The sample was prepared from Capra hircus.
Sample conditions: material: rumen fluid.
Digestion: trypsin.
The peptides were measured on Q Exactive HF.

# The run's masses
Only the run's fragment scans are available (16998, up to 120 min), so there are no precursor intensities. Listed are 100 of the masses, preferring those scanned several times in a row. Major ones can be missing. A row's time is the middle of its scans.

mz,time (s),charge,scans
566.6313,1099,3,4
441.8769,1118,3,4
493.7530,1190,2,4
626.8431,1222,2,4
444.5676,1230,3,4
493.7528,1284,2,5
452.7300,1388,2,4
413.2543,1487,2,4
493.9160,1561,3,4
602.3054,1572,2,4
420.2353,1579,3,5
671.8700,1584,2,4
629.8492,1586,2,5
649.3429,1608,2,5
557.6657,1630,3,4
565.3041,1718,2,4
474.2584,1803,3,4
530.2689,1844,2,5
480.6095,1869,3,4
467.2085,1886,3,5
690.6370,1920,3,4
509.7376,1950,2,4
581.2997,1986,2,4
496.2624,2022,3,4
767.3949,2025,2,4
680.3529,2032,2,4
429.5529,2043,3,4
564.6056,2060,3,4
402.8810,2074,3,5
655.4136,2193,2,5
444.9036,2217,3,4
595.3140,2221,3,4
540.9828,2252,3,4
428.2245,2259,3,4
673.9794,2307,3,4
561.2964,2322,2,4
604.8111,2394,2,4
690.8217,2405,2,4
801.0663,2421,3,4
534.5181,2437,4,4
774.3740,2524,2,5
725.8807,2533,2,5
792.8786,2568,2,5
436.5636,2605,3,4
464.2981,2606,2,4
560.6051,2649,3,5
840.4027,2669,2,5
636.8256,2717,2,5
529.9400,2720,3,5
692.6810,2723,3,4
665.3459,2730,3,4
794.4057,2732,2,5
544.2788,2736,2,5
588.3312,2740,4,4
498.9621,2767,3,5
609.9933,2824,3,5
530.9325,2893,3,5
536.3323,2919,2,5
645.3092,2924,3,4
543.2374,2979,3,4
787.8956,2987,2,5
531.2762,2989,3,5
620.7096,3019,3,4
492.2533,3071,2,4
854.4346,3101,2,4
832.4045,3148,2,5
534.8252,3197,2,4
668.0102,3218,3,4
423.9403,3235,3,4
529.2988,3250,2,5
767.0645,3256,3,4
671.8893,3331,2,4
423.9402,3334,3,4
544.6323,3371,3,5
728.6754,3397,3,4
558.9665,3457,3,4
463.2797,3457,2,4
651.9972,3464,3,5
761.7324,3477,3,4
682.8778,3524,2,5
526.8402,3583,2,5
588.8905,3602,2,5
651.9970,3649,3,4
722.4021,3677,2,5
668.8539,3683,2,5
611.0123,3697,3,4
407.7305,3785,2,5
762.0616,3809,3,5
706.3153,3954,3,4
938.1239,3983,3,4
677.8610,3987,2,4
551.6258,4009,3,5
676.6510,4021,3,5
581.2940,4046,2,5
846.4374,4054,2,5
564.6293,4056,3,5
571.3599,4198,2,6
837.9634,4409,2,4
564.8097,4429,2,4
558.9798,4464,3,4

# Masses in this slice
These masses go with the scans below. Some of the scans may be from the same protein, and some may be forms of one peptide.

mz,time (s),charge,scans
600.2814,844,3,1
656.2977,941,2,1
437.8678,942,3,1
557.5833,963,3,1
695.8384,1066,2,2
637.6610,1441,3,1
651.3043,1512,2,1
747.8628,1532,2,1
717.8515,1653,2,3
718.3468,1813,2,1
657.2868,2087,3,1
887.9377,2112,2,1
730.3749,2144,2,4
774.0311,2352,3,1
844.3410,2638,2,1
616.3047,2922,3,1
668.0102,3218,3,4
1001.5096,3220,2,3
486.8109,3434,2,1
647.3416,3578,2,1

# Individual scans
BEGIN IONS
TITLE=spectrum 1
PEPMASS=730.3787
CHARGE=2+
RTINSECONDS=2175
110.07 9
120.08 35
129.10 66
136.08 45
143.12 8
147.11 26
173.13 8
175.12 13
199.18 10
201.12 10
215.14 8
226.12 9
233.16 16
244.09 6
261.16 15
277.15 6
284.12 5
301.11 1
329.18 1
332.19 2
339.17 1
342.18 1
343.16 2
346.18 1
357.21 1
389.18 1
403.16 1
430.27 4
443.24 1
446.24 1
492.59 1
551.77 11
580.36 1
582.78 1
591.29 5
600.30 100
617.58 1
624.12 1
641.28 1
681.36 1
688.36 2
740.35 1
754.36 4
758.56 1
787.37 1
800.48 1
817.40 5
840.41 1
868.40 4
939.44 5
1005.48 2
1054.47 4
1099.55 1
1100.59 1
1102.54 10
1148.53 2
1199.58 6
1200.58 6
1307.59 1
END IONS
Proposed sequence: LFPPSTEELNANK
Estimated confidence: almost certain, 99%
Source protein: Ig-like domain-containing protein (A0A8C2RJE4)
Annotated peaks: imm. F (120.08); y1-H2O (129.10); y1 (147.11); a2 (233.16); b2 (261.16); y3 (332.19); y4 (446.24); y10^2+ (551.77); y11-H2O^2+ (591.29); y11^2+ (600.30); int(PPSTEE) (641.28); y6 (688.36); y7 (817.40); y9 (1005.48); y10 (1102.54); b11 (1199.58); b11 13C (1200.58)

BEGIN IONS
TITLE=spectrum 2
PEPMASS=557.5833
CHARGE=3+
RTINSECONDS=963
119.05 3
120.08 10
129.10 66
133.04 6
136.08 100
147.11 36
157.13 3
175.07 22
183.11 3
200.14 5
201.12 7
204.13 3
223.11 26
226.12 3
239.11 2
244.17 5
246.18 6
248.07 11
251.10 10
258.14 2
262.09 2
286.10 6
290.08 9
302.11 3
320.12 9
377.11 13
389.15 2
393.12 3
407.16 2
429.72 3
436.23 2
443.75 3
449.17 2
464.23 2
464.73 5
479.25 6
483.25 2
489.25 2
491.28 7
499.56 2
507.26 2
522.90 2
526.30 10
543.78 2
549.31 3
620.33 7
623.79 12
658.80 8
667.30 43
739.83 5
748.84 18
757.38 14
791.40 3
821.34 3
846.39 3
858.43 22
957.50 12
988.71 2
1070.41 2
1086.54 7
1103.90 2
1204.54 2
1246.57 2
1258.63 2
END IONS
Proposed sequence: SSYSC(+57.02)EVTHEGSTVK
Estimated confidence: almost certain, 99%
Source protein: Ig-like domain-containing protein (A0A8C2RJE4)
Annotated peaks: y1-H2O (129.10); imm. C(cam) (133.04); imm. Y (136.08); y1 (147.11); b2 (175.07); int(VT-H2O) (183.11); int(VT) (201.12); int(SY-CO) (223.11); int(TH) (239.11); y2 (246.18); int(SC(+57.02)) (248.07); int(SY) (251.10); int(C(+57.02)E-CO) (262.09); int(C(+57.02)E) (290.08); b3-H2O (320.12); int(SC(+57.02)E) (377.11); int(C(+57.02)EV) (389.15); b4-H2O (407.16); y8^2+ (429.72); y9^2+ (479.25); y5 (491.28); y13^3+ (499.56); y10^2+ (543.78); y6 (620.33); y11^2+ (623.79); y12^2+ (667.30); y13-H2O^2+ (739.83); y13^2+ (748.84); y7 (757.38); y8 (858.43); y9 (957.50); y10 (1086.54); y11 (1246.57)

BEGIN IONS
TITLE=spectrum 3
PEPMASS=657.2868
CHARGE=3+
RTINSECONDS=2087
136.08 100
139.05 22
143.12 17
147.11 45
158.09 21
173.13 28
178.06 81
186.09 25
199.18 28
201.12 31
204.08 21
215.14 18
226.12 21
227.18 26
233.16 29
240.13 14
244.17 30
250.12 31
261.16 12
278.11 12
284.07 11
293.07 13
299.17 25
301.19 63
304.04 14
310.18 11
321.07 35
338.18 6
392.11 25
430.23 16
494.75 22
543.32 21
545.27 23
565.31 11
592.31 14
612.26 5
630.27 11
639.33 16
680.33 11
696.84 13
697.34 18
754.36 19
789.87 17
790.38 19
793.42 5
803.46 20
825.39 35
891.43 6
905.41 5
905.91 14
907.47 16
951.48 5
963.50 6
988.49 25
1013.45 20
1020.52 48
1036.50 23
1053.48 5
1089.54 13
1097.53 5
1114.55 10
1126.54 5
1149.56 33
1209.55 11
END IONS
Proposed sequence: C(+57.02)C(+57.02)AADDKEGC(+57.02)FLLEGPK
Estimated confidence: almost certain, 99%
Source protein: Albumin (B3VHM9)
Annotated peaks: y1 (147.11); y2 (244.17); a2 (293.07); y3 (301.19); b2 (321.07); b3 (392.11); y4 (430.23); y5 (543.32); y11^2+ (639.33); y12^2+ (696.84); y12^2+ 13C (697.34); y13^2+ (754.36); y14^2+ (789.87); y14^2+ 13C (790.38); y7 (803.46); y15^2+ (825.39); y16^2+ (905.41); y8 (963.50); y9 (1020.52); y10 (1149.56)

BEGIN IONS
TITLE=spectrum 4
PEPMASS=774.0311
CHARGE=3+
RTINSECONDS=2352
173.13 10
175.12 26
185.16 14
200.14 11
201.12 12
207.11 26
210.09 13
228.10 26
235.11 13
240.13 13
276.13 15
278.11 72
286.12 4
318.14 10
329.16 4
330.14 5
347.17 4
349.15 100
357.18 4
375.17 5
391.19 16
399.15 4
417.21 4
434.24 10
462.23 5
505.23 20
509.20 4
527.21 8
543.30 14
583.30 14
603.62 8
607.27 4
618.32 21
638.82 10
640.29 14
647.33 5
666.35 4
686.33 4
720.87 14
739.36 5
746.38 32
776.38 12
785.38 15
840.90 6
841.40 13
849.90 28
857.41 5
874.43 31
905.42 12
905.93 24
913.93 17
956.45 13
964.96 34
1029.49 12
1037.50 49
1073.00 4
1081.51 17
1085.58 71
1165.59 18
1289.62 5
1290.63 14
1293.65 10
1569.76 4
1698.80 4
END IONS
Proposed sequence: GTSFTQEEFQKYQQLNSER
Estimated confidence: almost certain, 99%
Source protein: Odorant-binding protein 4 (LOC102186944, A0A452F4D1)
Annotated peaks: y1 (175.12); int(SF-CO) (207.11); b3-H2O (228.10); int(SF) (235.11); int(FQ) (276.13); b4-H2O (375.17); y3 (391.19); y4 (505.23); y9^2+ (583.30); y5 (618.32); y10-NH3^2+ (638.82); y10^2+ (647.33); y11^2+ (720.87); y6 (746.38); y12-H2O^2+ (776.38); y12^2+ (785.38); y13-H2O^2+ (840.90); y13-NH3^2+ (841.40); y13^2+ (849.90); y7-NH3 (857.41); y7 (874.43); y14-NH3^2+ (905.42); y14-NH3^2+ 13C (905.93); y14^2+ (913.93); b16-H2O^2+ (956.45); y16-NH3^2+ (1029.49); y8 (1037.50); y17-NH3^2+ (1073.00); y17^2+ (1081.51); y9 (1165.59); y10 (1293.65); y12 (1569.76); y13 (1698.80)

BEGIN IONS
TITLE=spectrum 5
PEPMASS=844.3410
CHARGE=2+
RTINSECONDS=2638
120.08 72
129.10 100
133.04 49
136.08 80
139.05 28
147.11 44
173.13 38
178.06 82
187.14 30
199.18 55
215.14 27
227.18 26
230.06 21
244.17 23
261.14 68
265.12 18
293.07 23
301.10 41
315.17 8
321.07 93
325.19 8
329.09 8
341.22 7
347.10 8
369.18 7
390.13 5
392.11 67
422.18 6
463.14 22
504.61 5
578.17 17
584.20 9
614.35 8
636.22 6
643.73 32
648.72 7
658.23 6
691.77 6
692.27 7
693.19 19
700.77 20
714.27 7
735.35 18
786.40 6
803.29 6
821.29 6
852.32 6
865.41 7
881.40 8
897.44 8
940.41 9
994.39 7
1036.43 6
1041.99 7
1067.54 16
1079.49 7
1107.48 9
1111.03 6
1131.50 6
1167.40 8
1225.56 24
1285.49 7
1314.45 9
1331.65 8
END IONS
Compared with scan 3, this peptide measures about 282.17 Da lighter. Recurring here: that scan's b2 and b3. Shifted by that mass: scan 3's y5 to 261.14 (y2 here).
Proposed sequence: C(+57.02)C(+57.02)AADDKEGC(+57.02)FLLE
Estimated confidence: almost certain, 99%
Source protein: Albumin (B3VHM9)
Annotated peaks: imm. F (120.08); a1 (133.04); y2 (261.14); a2 (293.07); int(KEG) (315.17); b2 (321.07); int(EGC(+57.02)-H2O) (329.09); int(EGC(+57.02)) (347.10); b3 (392.11); b4 (463.14); b5 (578.17); b10^2+ (584.20); b11-H2O^2+ (648.72); b6 (693.19); b12^2+ (714.27); b7 (821.29); b11 (1314.45)

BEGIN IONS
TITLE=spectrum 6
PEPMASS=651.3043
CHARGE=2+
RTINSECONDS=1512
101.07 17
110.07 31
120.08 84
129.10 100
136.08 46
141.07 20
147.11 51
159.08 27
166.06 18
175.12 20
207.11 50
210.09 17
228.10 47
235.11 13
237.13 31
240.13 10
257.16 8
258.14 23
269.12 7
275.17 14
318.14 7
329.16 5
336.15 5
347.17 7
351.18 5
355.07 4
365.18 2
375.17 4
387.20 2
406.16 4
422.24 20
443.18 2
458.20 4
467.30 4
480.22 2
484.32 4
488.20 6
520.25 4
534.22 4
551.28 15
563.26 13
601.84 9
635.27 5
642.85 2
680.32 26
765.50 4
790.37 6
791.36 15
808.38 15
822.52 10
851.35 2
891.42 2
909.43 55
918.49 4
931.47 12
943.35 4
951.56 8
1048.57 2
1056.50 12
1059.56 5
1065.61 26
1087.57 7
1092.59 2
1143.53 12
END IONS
Against scan 4, the neutral mass is about 1018.48 Da lighter. Shifted by that mass: scan 4's y9 to 147.11 (y1 here), y10 to 275.17 (y2 here), y12 to 551.28 (y4 here), y13 to 680.32 (y5 here).
Proposed sequence: GTSFTQEEFQK
Estimated confidence: almost certain, 99%
Source protein: Odorant-binding protein 4 (LOC102186944, A0A452F4D1)
Annotated peaks: imm. Q (101.07); imm. F (120.08); y1-H2O (129.10); b2-H2O (141.07); y1 (147.11); b2 (159.08); int(SF-CO) (207.11); b3-H2O (228.10); int(SF) (235.11); y2-H2O (257.16); y2-NH3 (258.14); y2 (275.17); int(TSF-H2O) (318.14); int(TSF) (336.15); b4-H2O (375.17); int(EEF) (406.16); y3 (422.24); int(TQEE) (488.20); int(QEEF) (534.22); y4 (551.28); y9-H2O^2+ (563.26); y5 (680.32); y6-H2O (790.37); y6-NH3 (791.36); y6 (808.38); y7-H2O (891.42); y7 (909.43); y8 (1056.50); y9 (1143.53)

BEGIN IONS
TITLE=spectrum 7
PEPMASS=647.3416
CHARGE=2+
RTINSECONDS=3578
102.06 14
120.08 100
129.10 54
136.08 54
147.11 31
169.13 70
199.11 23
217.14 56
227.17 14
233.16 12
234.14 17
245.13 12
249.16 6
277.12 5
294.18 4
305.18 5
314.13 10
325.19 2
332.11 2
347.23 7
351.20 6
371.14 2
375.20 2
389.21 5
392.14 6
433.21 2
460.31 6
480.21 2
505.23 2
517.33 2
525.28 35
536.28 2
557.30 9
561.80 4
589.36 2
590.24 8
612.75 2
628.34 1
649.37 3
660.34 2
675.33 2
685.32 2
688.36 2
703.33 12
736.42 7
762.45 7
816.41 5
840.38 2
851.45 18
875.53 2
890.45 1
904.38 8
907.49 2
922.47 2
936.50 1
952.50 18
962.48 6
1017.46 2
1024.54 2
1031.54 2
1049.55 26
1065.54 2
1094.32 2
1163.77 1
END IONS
Proposed sequence: no peptide assigned

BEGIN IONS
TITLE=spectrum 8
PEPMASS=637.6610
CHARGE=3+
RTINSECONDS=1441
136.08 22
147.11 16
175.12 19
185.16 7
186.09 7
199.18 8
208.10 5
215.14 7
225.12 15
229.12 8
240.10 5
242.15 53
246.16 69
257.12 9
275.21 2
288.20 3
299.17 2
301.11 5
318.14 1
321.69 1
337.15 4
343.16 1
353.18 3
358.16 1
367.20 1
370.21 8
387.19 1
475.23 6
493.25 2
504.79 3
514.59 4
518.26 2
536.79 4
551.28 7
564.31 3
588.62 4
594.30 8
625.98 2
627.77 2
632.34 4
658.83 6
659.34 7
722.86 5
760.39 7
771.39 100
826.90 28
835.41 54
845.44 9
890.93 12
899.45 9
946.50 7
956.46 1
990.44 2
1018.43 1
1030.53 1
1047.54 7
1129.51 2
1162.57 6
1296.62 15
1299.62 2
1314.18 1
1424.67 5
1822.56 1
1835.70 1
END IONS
Proposed sequence: IQQPQGLRDDTAINDAR
Estimated confidence: almost certain, 99%
Source protein: Vitelline membrane outer layer protein 1 homolog (A0A8C2SDM4)
Annotated peaks: y1 (175.12); int(QG) (186.09); b2-NH3 (225.12); b2 (242.15); y2 (246.16); int(QQ) (257.12); int(QGL) (299.17); int(NDA) (301.11); int(IND) (343.16); b3-NH3 (353.18); b3 (370.21); y4 (475.23); y14^3+ (514.59); y12^2+ (658.83); y6 (659.34); y13^2+ (722.86); y7 (760.39); y14^2+ (771.39); y15-NH3^2+ (826.90); y15^2+ (835.41); y16-NH3^2+ (890.93); y16^2+ (899.45); y9 (990.44); y12-NH3 (1299.62)

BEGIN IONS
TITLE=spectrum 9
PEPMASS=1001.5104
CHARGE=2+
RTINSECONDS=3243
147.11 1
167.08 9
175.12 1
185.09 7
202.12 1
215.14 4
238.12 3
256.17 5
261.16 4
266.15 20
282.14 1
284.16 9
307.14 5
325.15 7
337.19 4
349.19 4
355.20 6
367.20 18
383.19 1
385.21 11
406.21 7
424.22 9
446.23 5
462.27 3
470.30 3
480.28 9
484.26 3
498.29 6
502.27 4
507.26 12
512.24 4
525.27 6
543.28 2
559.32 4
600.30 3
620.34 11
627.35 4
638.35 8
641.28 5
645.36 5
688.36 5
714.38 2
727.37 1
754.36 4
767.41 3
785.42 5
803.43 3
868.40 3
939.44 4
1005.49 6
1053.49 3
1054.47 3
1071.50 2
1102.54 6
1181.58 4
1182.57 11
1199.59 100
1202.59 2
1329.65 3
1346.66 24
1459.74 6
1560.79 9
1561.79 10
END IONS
Compared with scan 1, this peptide measures about 542.26 Da heavier. Shared peaks include scan 1's y1, y4, y6, y9, y10 and y11^2+. Moved by the same mass: scan 1's b2 to 803.43 (b8 here).
Proposed sequence: SAPSVTLFPPSTEELNANK
Estimated confidence: almost certain, 98%
Source protein: Ig-like domain-containing protein (A0A8C2RJE4)
Annotated peaks: y1 (147.11); int(PS-H2O) (167.08); int(PS) (185.09); int(TL) (215.14); b3-H2O (238.12); y2 (261.16); int(PSV-H2O) (266.15); int(PPS) (282.14); int(PSV) (284.16); b4-H2O (325.15); int(APSV) (355.20); int(PPST) (383.19); int(PSVT) (385.21); b5-H2O (424.22); y4 (446.23); int(PSVTL) (498.29); int(PPSTE) (512.24); b6-H2O (525.27); b6 (543.28); y5 (559.32); y11^2+ (600.30); b7-H2O (638.35); int(PPSTEE) (641.28); int(PSVTLF) (645.36); y6 (688.36); b8-H2O (785.42); b8 (803.43); y9 (1005.49); y10 (1102.54); y11-H2O (1181.58); y11-NH3 (1182.57); y11 (1199.59); y12 (1346.66); y13 (1459.74); y14 (1560.79); y14 13C (1561.79)

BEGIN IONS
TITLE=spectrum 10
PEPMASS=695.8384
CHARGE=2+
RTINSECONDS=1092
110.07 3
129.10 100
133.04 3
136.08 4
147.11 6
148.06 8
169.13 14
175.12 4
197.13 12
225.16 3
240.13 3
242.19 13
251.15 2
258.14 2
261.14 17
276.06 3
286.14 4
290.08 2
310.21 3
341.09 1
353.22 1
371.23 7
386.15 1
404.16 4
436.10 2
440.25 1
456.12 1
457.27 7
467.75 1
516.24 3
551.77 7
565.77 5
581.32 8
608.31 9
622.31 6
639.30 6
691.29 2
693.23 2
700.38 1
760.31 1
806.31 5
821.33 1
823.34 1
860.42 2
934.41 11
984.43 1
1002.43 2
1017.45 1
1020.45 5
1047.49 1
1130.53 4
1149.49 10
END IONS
Proposed sequence: LKEC(+57.02)C(+57.02)DKPVLE
Estimated confidence: almost certain, 99%
Source protein: Albumin (B3VHM9)
Annotated peaks: imm. C(cam) (133.04); y1 (148.06); b2-NH3 (225.16); b2 (242.19); y2 (261.14); int(PVL) (310.21); b3-H2O (353.22); b3 (371.23); int(C(+57.02)DK) (404.16); int(C(+57.02)C(+57.02)D) (436.10); int(DKPV) (440.25); y4 (457.27); b8^2+ (516.24); b9^2+ (565.77); b10^2+ (622.31); y10^2+ (639.30); b5 (691.29); y6 (700.38); b6 (806.31); y7 (860.42); b7 (934.41); y8-H2O (1002.43); y8 (1020.45); b9 (1130.53); y9 (1149.49)

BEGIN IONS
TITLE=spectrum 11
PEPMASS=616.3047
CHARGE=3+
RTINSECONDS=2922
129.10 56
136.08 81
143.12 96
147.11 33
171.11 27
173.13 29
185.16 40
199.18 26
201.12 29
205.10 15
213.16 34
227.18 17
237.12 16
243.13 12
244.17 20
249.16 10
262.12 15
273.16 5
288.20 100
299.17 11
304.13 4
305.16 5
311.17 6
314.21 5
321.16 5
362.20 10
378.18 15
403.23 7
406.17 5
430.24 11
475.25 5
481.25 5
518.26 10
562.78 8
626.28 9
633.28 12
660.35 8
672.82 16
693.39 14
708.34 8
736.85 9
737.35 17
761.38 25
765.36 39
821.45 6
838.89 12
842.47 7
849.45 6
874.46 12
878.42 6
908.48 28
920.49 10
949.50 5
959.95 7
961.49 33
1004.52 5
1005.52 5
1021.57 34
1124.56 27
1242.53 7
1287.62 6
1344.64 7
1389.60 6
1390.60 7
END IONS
Proposed sequence: no peptide assigned

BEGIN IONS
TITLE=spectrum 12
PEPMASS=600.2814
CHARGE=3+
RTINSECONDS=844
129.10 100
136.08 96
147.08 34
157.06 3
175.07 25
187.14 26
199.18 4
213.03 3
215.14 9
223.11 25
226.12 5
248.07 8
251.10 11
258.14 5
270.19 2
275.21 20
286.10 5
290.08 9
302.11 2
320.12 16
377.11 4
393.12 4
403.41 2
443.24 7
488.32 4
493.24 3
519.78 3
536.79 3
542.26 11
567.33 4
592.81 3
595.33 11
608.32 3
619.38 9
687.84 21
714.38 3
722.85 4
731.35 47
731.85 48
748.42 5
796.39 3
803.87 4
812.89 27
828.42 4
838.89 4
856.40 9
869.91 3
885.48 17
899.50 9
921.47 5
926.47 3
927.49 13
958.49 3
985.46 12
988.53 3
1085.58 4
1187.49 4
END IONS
Against scan 2, this peptide measures about 128.09 Da heavier. Recurring here: scan 2's b2. Moved by the same mass, divided by the ion's charge: scan 2's y1 to 275.21 (y2 here), y5 to 619.38 (y6 here), y6 to 748.42 (y7 here), y7 to 885.48 (y8 here), y11^2+ to 687.84 (y12^2+ here).
Proposed sequence: SSYSC(+57.02)EVTHEGSTVKK
Estimated confidence: almost certain, 99%
Source protein: Ig-like domain-containing protein (A0A8C2RJE4)
Annotated peaks: y1-H2O (129.10); imm. Y (136.08); a2 (147.08); b2-H2O (157.06); b2 (175.07); int(SY-CO) (223.11); int(SC(+57.02)) (248.07); int(SY) (251.10); y2 (275.21); int(C(+57.02)E) (290.08); b3-H2O (320.12); int(SC(+57.02)E) (377.11); y8^2+ (443.24); y14^3+ (542.26); y6 (619.38); y12^2+ (687.84); y13^2+ (731.35); y13^2+ 13C (731.85); y7 (748.42); y14^2+ (812.89); y15^2+ (856.40); y8 (885.48)

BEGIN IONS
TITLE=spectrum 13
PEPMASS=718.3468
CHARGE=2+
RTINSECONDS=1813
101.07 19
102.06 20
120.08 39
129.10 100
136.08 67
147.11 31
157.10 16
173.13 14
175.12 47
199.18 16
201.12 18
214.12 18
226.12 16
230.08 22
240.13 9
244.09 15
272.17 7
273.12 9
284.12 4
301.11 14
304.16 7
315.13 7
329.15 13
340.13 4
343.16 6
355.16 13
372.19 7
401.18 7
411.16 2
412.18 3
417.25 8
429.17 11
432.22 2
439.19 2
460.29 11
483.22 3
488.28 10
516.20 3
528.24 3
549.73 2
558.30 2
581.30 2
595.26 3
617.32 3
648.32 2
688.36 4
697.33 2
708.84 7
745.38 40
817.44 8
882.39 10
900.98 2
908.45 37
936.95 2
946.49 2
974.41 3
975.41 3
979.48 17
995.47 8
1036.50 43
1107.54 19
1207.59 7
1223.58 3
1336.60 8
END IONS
Proposed sequence: VGGN(+0.98)AGAYGAEALER
Estimated confidence: almost certain, 99%
Source protein: Hemoglobin subunit alpha-1 (HBA1, P0CH25) (or a close relative)
Annotated peaks: imm. E (102.06); a2 (129.10); imm. Y (136.08); b2 (157.10); y1 (175.12); b3 (214.12); int(GGN(+0.98)) (230.08); int(GN(+0.98)A) (244.09); int(GGN(+0.98)A) (301.11); y2 (304.16); int(N(+0.98)AGA) (315.13); b4 (329.15); y3 (417.25); b6-H2O (439.19); y4 (488.28); b7 (528.24); y5 (617.32); y6 (688.36); y7 (745.38); y8 (908.45); y9 (979.48); y10 (1036.50); y11 (1107.54); y14 (1336.60)

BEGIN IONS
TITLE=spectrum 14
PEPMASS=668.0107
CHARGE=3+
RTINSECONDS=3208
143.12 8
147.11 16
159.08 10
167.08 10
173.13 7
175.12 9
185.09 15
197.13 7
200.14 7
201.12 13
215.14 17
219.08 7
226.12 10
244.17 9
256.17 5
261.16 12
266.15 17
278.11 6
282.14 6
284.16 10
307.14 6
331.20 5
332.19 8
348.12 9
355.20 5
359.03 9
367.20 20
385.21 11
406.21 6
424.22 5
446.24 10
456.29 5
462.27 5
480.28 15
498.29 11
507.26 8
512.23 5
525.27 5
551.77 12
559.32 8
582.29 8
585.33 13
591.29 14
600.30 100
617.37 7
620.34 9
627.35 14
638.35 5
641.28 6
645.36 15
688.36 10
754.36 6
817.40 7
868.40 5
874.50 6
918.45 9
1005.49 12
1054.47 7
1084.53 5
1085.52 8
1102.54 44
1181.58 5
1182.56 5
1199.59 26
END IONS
The same neutral mass as scan 9, at another charge. Recurring here: scan 9's y2, y4, y5, y6, y9, y10, y11 and y11^2+.
Proposed sequence: SAPSVTLFPPSTEELNANK
Estimated confidence: almost certain, 99%
Source protein: Ig-like domain-containing protein (A0A8C2RJE4)
Annotated peaks: y1 (147.11); b2 (159.08); int(PS-H2O) (167.08); int(VT-CO) (173.13); int(PS) (185.09); int(TL-H2O) (197.13); int(VT) (201.12); int(TL) (215.14); y2 (261.16); int(PSV-H2O) (266.15); int(PPS) (282.14); int(PSV) (284.16); y3 (332.19); int(APSV) (355.20); int(PSVT) (385.21); b5-H2O (424.22); y4 (446.24); int(PSVTL) (498.29); int(PPSTE) (512.23); b6-H2O (525.27); y10^2+ (551.77); y5 (559.32); y11-H2O^2+ (591.29); y11^2+ (600.30); b7-H2O (638.35); int(PPSTEE) (641.28); int(PSVTLF) (645.36); y6 (688.36); y7 (817.40); y8 (918.45); y9 (1005.49); y10-H2O (1084.53); y10-NH3 (1085.52); y10 (1102.54); y11-H2O (1181.58); y11-NH3 (1182.56); y11 (1199.59)

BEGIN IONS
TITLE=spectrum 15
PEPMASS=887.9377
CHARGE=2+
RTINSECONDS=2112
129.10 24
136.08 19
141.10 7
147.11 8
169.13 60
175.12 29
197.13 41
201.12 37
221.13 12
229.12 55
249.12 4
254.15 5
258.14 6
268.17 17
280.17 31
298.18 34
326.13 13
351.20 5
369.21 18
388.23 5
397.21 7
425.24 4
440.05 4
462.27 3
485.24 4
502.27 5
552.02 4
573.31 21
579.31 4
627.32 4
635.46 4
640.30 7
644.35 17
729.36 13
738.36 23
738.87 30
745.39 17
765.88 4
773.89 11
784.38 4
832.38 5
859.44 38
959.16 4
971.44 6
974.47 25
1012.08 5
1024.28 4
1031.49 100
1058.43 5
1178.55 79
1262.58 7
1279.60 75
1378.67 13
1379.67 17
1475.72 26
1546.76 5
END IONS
Proposed sequence: VEAPVTFGDNTAANNVR
Estimated confidence: almost certain, 99%
Source protein: Vitelline membrane outer layer protein 1 homolog (A0A8C2SDM4)
Annotated peaks: int(PV-CO) (169.13); y1 (175.12); int(PV) (197.13); a2 (201.12); int(TF-CO) (221.13); b2 (229.12); int(TF) (249.12); int(APV) (268.17); int(PVT-H2O) (280.17); int(PVT) (298.18); a4 (369.21); y3 (388.23); b4 (397.21); y4-NH3 (485.24); y4 (502.27); y5 (573.31); b6-H2O (579.31); y6-NH3 (627.32); y12^2+ (640.30); y6 (644.35); y14-H2O^2+ (729.36); y14^2+ (738.36); y14^2+ 13C (738.87); y7 (745.39); y15^2+ (773.89); y8 (859.44); y9 (974.47); y10 (1031.49); y11 (1178.55); y12-NH3 (1262.58); y12 (1279.60); y13 (1378.67); y13 13C (1379.67); y14 (1475.72); y15 (1546.76)

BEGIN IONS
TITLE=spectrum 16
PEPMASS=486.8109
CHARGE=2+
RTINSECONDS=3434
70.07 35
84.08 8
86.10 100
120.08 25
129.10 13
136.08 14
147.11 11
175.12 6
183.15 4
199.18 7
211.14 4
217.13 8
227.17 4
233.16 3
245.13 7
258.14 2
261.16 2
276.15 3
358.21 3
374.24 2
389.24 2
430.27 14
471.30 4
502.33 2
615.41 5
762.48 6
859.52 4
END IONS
Proposed sequence: LLMIILEK
Estimated confidence: about even, 50%
Other candidates: LLMLLLEK - about even, 50%
Leucine and isoleucine cannot be told apart here.
Source protein: Maltase-glucoamylase 2 (putative) (MGAM2, A0A452ESN0)
Annotated peaks for the leading candidate: imm. K-NH3 (84.08); imm. L/I (86.10); y1-H2O (129.10); y1 (147.11); a2 (199.18); b2 (227.17); y2-H2O (258.14); y2 (276.15); b3 (358.21); y3 (389.24); y7^2+ (430.27); b4 (471.30); y4 (502.33); y5 (615.41); y7 (859.52)

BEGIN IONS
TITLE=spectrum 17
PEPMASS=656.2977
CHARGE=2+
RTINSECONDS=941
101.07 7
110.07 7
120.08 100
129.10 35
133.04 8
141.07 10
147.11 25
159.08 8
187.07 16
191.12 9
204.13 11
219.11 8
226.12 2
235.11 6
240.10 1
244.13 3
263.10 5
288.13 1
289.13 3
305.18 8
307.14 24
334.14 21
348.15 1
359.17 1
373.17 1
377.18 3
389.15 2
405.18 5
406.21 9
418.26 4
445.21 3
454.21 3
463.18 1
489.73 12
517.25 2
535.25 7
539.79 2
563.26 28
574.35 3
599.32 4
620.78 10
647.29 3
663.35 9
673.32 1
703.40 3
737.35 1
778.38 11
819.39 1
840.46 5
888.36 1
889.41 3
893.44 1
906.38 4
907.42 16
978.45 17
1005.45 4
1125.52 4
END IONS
Proposed sequence: ADFAEDKEVC(+57.02)K
Estimated confidence: almost certain, 99%
Source protein: Albumin (B3VHM9)
Annotated peaks: imm. F (120.08); y1-H2O (129.10); imm. C(cam) (133.04); y1 (147.11); a2 (159.08); b2 (187.07); int(FA-CO) (191.12); int(FA) (219.11); int(DF-CO) (235.11); int(DK) (244.13); int(DF) (263.10); y2-H2O (289.13); y2 (307.14); b3 (334.14); int(FAE) (348.15); int(EDK) (373.17); a4 (377.18); int(EVC(+57.02)) (389.15); b4 (405.18); y3 (406.21); y7-H2O^2+ (445.21); y7^2+ (454.21); int(DFAE) (463.18); y8^2+ (489.73); y4-H2O (517.25); y4 (535.25); y9^2+ (563.26); y10^2+ (620.78); parent-H2O^2+ (647.29); y5 (663.35); y6 (778.38); b8-H2O (888.36); y7-H2O (889.41); b8 (906.38); y7 (907.42); y8 (978.45); b9 (1005.45); y9 (1125.52)

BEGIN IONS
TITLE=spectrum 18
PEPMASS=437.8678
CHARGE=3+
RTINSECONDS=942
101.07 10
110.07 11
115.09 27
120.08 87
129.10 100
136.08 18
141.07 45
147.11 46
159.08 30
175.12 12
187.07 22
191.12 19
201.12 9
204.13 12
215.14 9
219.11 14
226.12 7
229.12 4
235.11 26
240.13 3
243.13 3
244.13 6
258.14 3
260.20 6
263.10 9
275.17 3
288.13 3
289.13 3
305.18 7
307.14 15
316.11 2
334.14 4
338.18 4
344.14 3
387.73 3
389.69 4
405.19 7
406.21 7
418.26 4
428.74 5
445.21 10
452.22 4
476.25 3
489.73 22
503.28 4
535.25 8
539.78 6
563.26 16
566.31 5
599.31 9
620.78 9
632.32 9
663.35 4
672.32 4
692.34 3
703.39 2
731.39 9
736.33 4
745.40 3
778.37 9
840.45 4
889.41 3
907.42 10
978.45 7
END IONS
The same neutral mass as scan 17, at another charge and at about the same time. The peaks in common include that scan's y4, y5, y6, y7, y8, y8^2+, y9^2+ and y10^2+.
Proposed sequence: ADFAEDKEVC(+57.02)K
Estimated confidence: almost certain, 99%
Source protein: Albumin (B3VHM9)
Annotated peaks: imm. F (120.08); y1-H2O (129.10); y1 (147.11); a2 (159.08); b2 (187.07); int(FA-CO) (191.12); int(EV-CO) (201.12); int(FA) (219.11); int(EV) (229.12); int(DF-CO) (235.11); int(KE-H2O) (240.13); int(DK) (244.13); int(KE) (258.14); int(DF) (263.10); y2-H2O (289.13); y2 (307.14); int(AED) (316.11); b3 (334.14); y6^2+ (389.69); y3 (406.21); y7-H2O^2+ (445.21); y8^2+ (489.73); y4 (535.25); y9^2+ (563.26); y10^2+ (620.78); y5 (663.35); y6 (778.37); y7-H2O (889.41); y7 (907.42); y8 (978.45)

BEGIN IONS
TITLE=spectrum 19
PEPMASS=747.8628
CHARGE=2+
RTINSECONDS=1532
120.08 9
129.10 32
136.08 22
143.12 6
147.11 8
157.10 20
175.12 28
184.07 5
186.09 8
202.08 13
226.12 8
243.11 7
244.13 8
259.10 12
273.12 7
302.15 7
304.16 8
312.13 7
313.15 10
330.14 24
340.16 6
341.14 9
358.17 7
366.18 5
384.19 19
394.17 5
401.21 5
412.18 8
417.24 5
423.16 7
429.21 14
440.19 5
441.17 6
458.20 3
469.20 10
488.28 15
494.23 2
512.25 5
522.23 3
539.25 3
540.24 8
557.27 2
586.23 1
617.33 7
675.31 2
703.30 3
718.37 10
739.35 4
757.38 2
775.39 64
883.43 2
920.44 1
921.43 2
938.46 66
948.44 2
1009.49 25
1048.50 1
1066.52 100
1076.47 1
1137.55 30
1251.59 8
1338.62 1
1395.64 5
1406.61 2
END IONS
Proposed sequence: VGSNAGAYGTEALER
Estimated confidence: almost certain, 99%
Source protein: a variant or close relative of Hemoglobin subunit alpha-1 (HBA1, P0CH25)
Annotated peaks: a2 (129.10); imm. Y (136.08); b2 (157.10); y1 (175.12); int(SN-H2O) (184.07); int(NA) (186.09); int(SN) (202.08); b3-H2O (226.12); int(NAG) (243.11); b3 (244.13); int(GSN) (259.10); int(SNA) (273.12); y2 (304.16); int(GSNA) (330.14); b4-H2O (340.16); b4-NH3 (341.14); b4 (358.17); a5 (401.21); b5-NH3 (412.18); y3 (417.24); b5 (429.21); b6-NH3 (469.20); y4 (488.28); b7-H2O (539.25); b7-NH3 (540.24); b7 (557.27); y5 (617.33); b8-NH3 (703.30); y6 (718.37); parent-NH3^2+ (739.35); y7-H2O (757.38); y7 (775.39); y8-H2O (920.44); y8-NH3 (921.43); y8 (938.46); y9 (1009.49); y10-H2O (1048.50); y10 (1066.52); y11 (1137.55); y12 (1251.59); y13 (1338.62); y14 (1395.64)

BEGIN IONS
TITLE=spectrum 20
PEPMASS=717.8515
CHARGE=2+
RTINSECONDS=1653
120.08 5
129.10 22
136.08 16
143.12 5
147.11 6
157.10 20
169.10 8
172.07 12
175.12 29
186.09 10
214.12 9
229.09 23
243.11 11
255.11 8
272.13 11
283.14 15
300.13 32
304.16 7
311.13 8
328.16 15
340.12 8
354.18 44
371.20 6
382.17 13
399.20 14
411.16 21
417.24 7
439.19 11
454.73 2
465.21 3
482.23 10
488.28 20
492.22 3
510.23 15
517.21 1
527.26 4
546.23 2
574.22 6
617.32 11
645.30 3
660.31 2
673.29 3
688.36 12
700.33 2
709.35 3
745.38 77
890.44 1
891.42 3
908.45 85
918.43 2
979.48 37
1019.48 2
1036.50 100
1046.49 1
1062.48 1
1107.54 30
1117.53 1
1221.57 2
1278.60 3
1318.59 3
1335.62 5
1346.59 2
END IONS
Against scan 13, the neutral mass is about 0.99 Da lighter. Recurring here: that scan's y4, y5, y6, y7, y8, y9, y10 and y11. Moved by the same mass: that scan's b4 to 328.16, b7 to 527.26, y14 to 1335.62.
Proposed sequence: VGGNAGAYGAEALER
Estimated confidence: almost certain, 99%
Source protein: Hemoglobin subunit alpha-1 (HBA1, P0CH25) (or a close relative)
Annotated peaks: a2 (129.10); imm. Y (136.08); b2 (157.10); int(GN) (172.07); y1 (175.12); int(NA) (186.09); b3 (214.12); int(GGN) (229.09); int(GNA) (243.11); int(GGNA) (300.13); y2 (304.16); b4-NH3 (311.13); b4 (328.16); a5 (371.20); b5-NH3 (382.17); b5 (399.20); y3 (417.24); b6-NH3 (439.19); y8^2+ (454.73); y4 (488.28); b7-NH3 (510.23); b7 (527.26); y5 (617.32); b8-NH3 (673.29); y6 (688.36); y7 (745.38); y8-H2O (890.44); y8-NH3 (891.42); y8 (908.45); y9 (979.48); y10-NH3 (1019.48); y10 (1036.50); y11 (1107.54); y13 (1278.60); y14-NH3 (1318.59); y14 (1335.62)

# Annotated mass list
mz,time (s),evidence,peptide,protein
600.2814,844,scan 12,SSYSC(+57.02)EVTHEGSTVKK,Ig-like domain-containing protein (A0A8C2RJE4)
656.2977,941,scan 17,ADFAEDKEVC(+57.02)K,Albumin (B3VHM9)
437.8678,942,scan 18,ADFAEDKEVC(+57.02)K,Albumin (B3VHM9)
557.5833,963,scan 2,SSYSC(+57.02)EVTHEGSTVK,Ig-like domain-containing protein (A0A8C2RJE4)
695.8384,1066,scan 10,LKEC(+57.02)C(+57.02)DKPVLE,Albumin (B3VHM9)
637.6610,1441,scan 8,IQQPQGLRDDTAINDAR,Vitelline membrane outer layer protein 1 homolog (A0A8C2SDM4)
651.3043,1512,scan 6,GTSFTQEEFQK,Odorant-binding protein 4 (A0A452F4D1)
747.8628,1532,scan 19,VGSNAGAYGTEALER,a variant or close relative of HBA1
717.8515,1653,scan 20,VGGNAGAYGAEALER,HBA1 (or a close relative)
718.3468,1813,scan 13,VGGN(+0.98)AGAYGAEALER,HBA1 (or a close relative)
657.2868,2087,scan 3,C(+57.02)C(+57.02)AADDKEGC(+57.02)FLLEGPK,Albumin (B3VHM9)
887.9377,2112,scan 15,VEAPVTFGDNTAANNVR,Vitelline membrane outer layer protein 1 homolog (A0A8C2SDM4)
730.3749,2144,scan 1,LFPPSTEELNANK,Ig-like domain-containing protein (A0A8C2RJE4)
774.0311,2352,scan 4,GTSFTQEEFQKYQQLNSER,Odorant-binding protein 4 (A0A452F4D1)
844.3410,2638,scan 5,C(+57.02)C(+57.02)AADDKEGC(+57.02)FLLE,Albumin (B3VHM9)
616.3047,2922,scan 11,unassigned,-
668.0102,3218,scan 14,SAPSVTLFPPSTEELNANK,Ig-like domain-containing protein (A0A8C2RJE4)
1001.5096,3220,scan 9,SAPSVTLFPPSTEELNANK,Ig-like domain-containing protein (A0A8C2RJE4)
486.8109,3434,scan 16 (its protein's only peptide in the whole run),LLMIILEK (I or L uncertain),MGAM2 (rests on one peptide)
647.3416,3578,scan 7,unassigned,-

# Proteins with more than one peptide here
- Scans 1, 2, 9, 12 and 14: 4 peptides of Ig-like domain-containing protein (A0A8C2RJE4). These scans cover residues 110-128 and 188-203 of its 211 residues.
- Scans 3, 5, 10, 17 and 18: 4 peptides of Albumin (B3VHM9). These scans cover residues 274-284, 306-316 and 557-573 of its 583 residues.
- Scans 4 and 6: 2 peptides of Odorant-binding protein 4 (LOC102186944, A0A452F4D1). These scans cover residues 136-154 of its 172 residues.
- Scans 8 and 15: 2 peptides of Vitelline membrane outer layer protein 1 homolog (A0A8C2SDM4). These scans cover residues 170-186 and 223-239 of its 245 residues.
- Scans 13, 19 and 20: 2 peptides of Hemoglobin subunit alpha-1 (HBA1, P0CH25) or of its close relatives.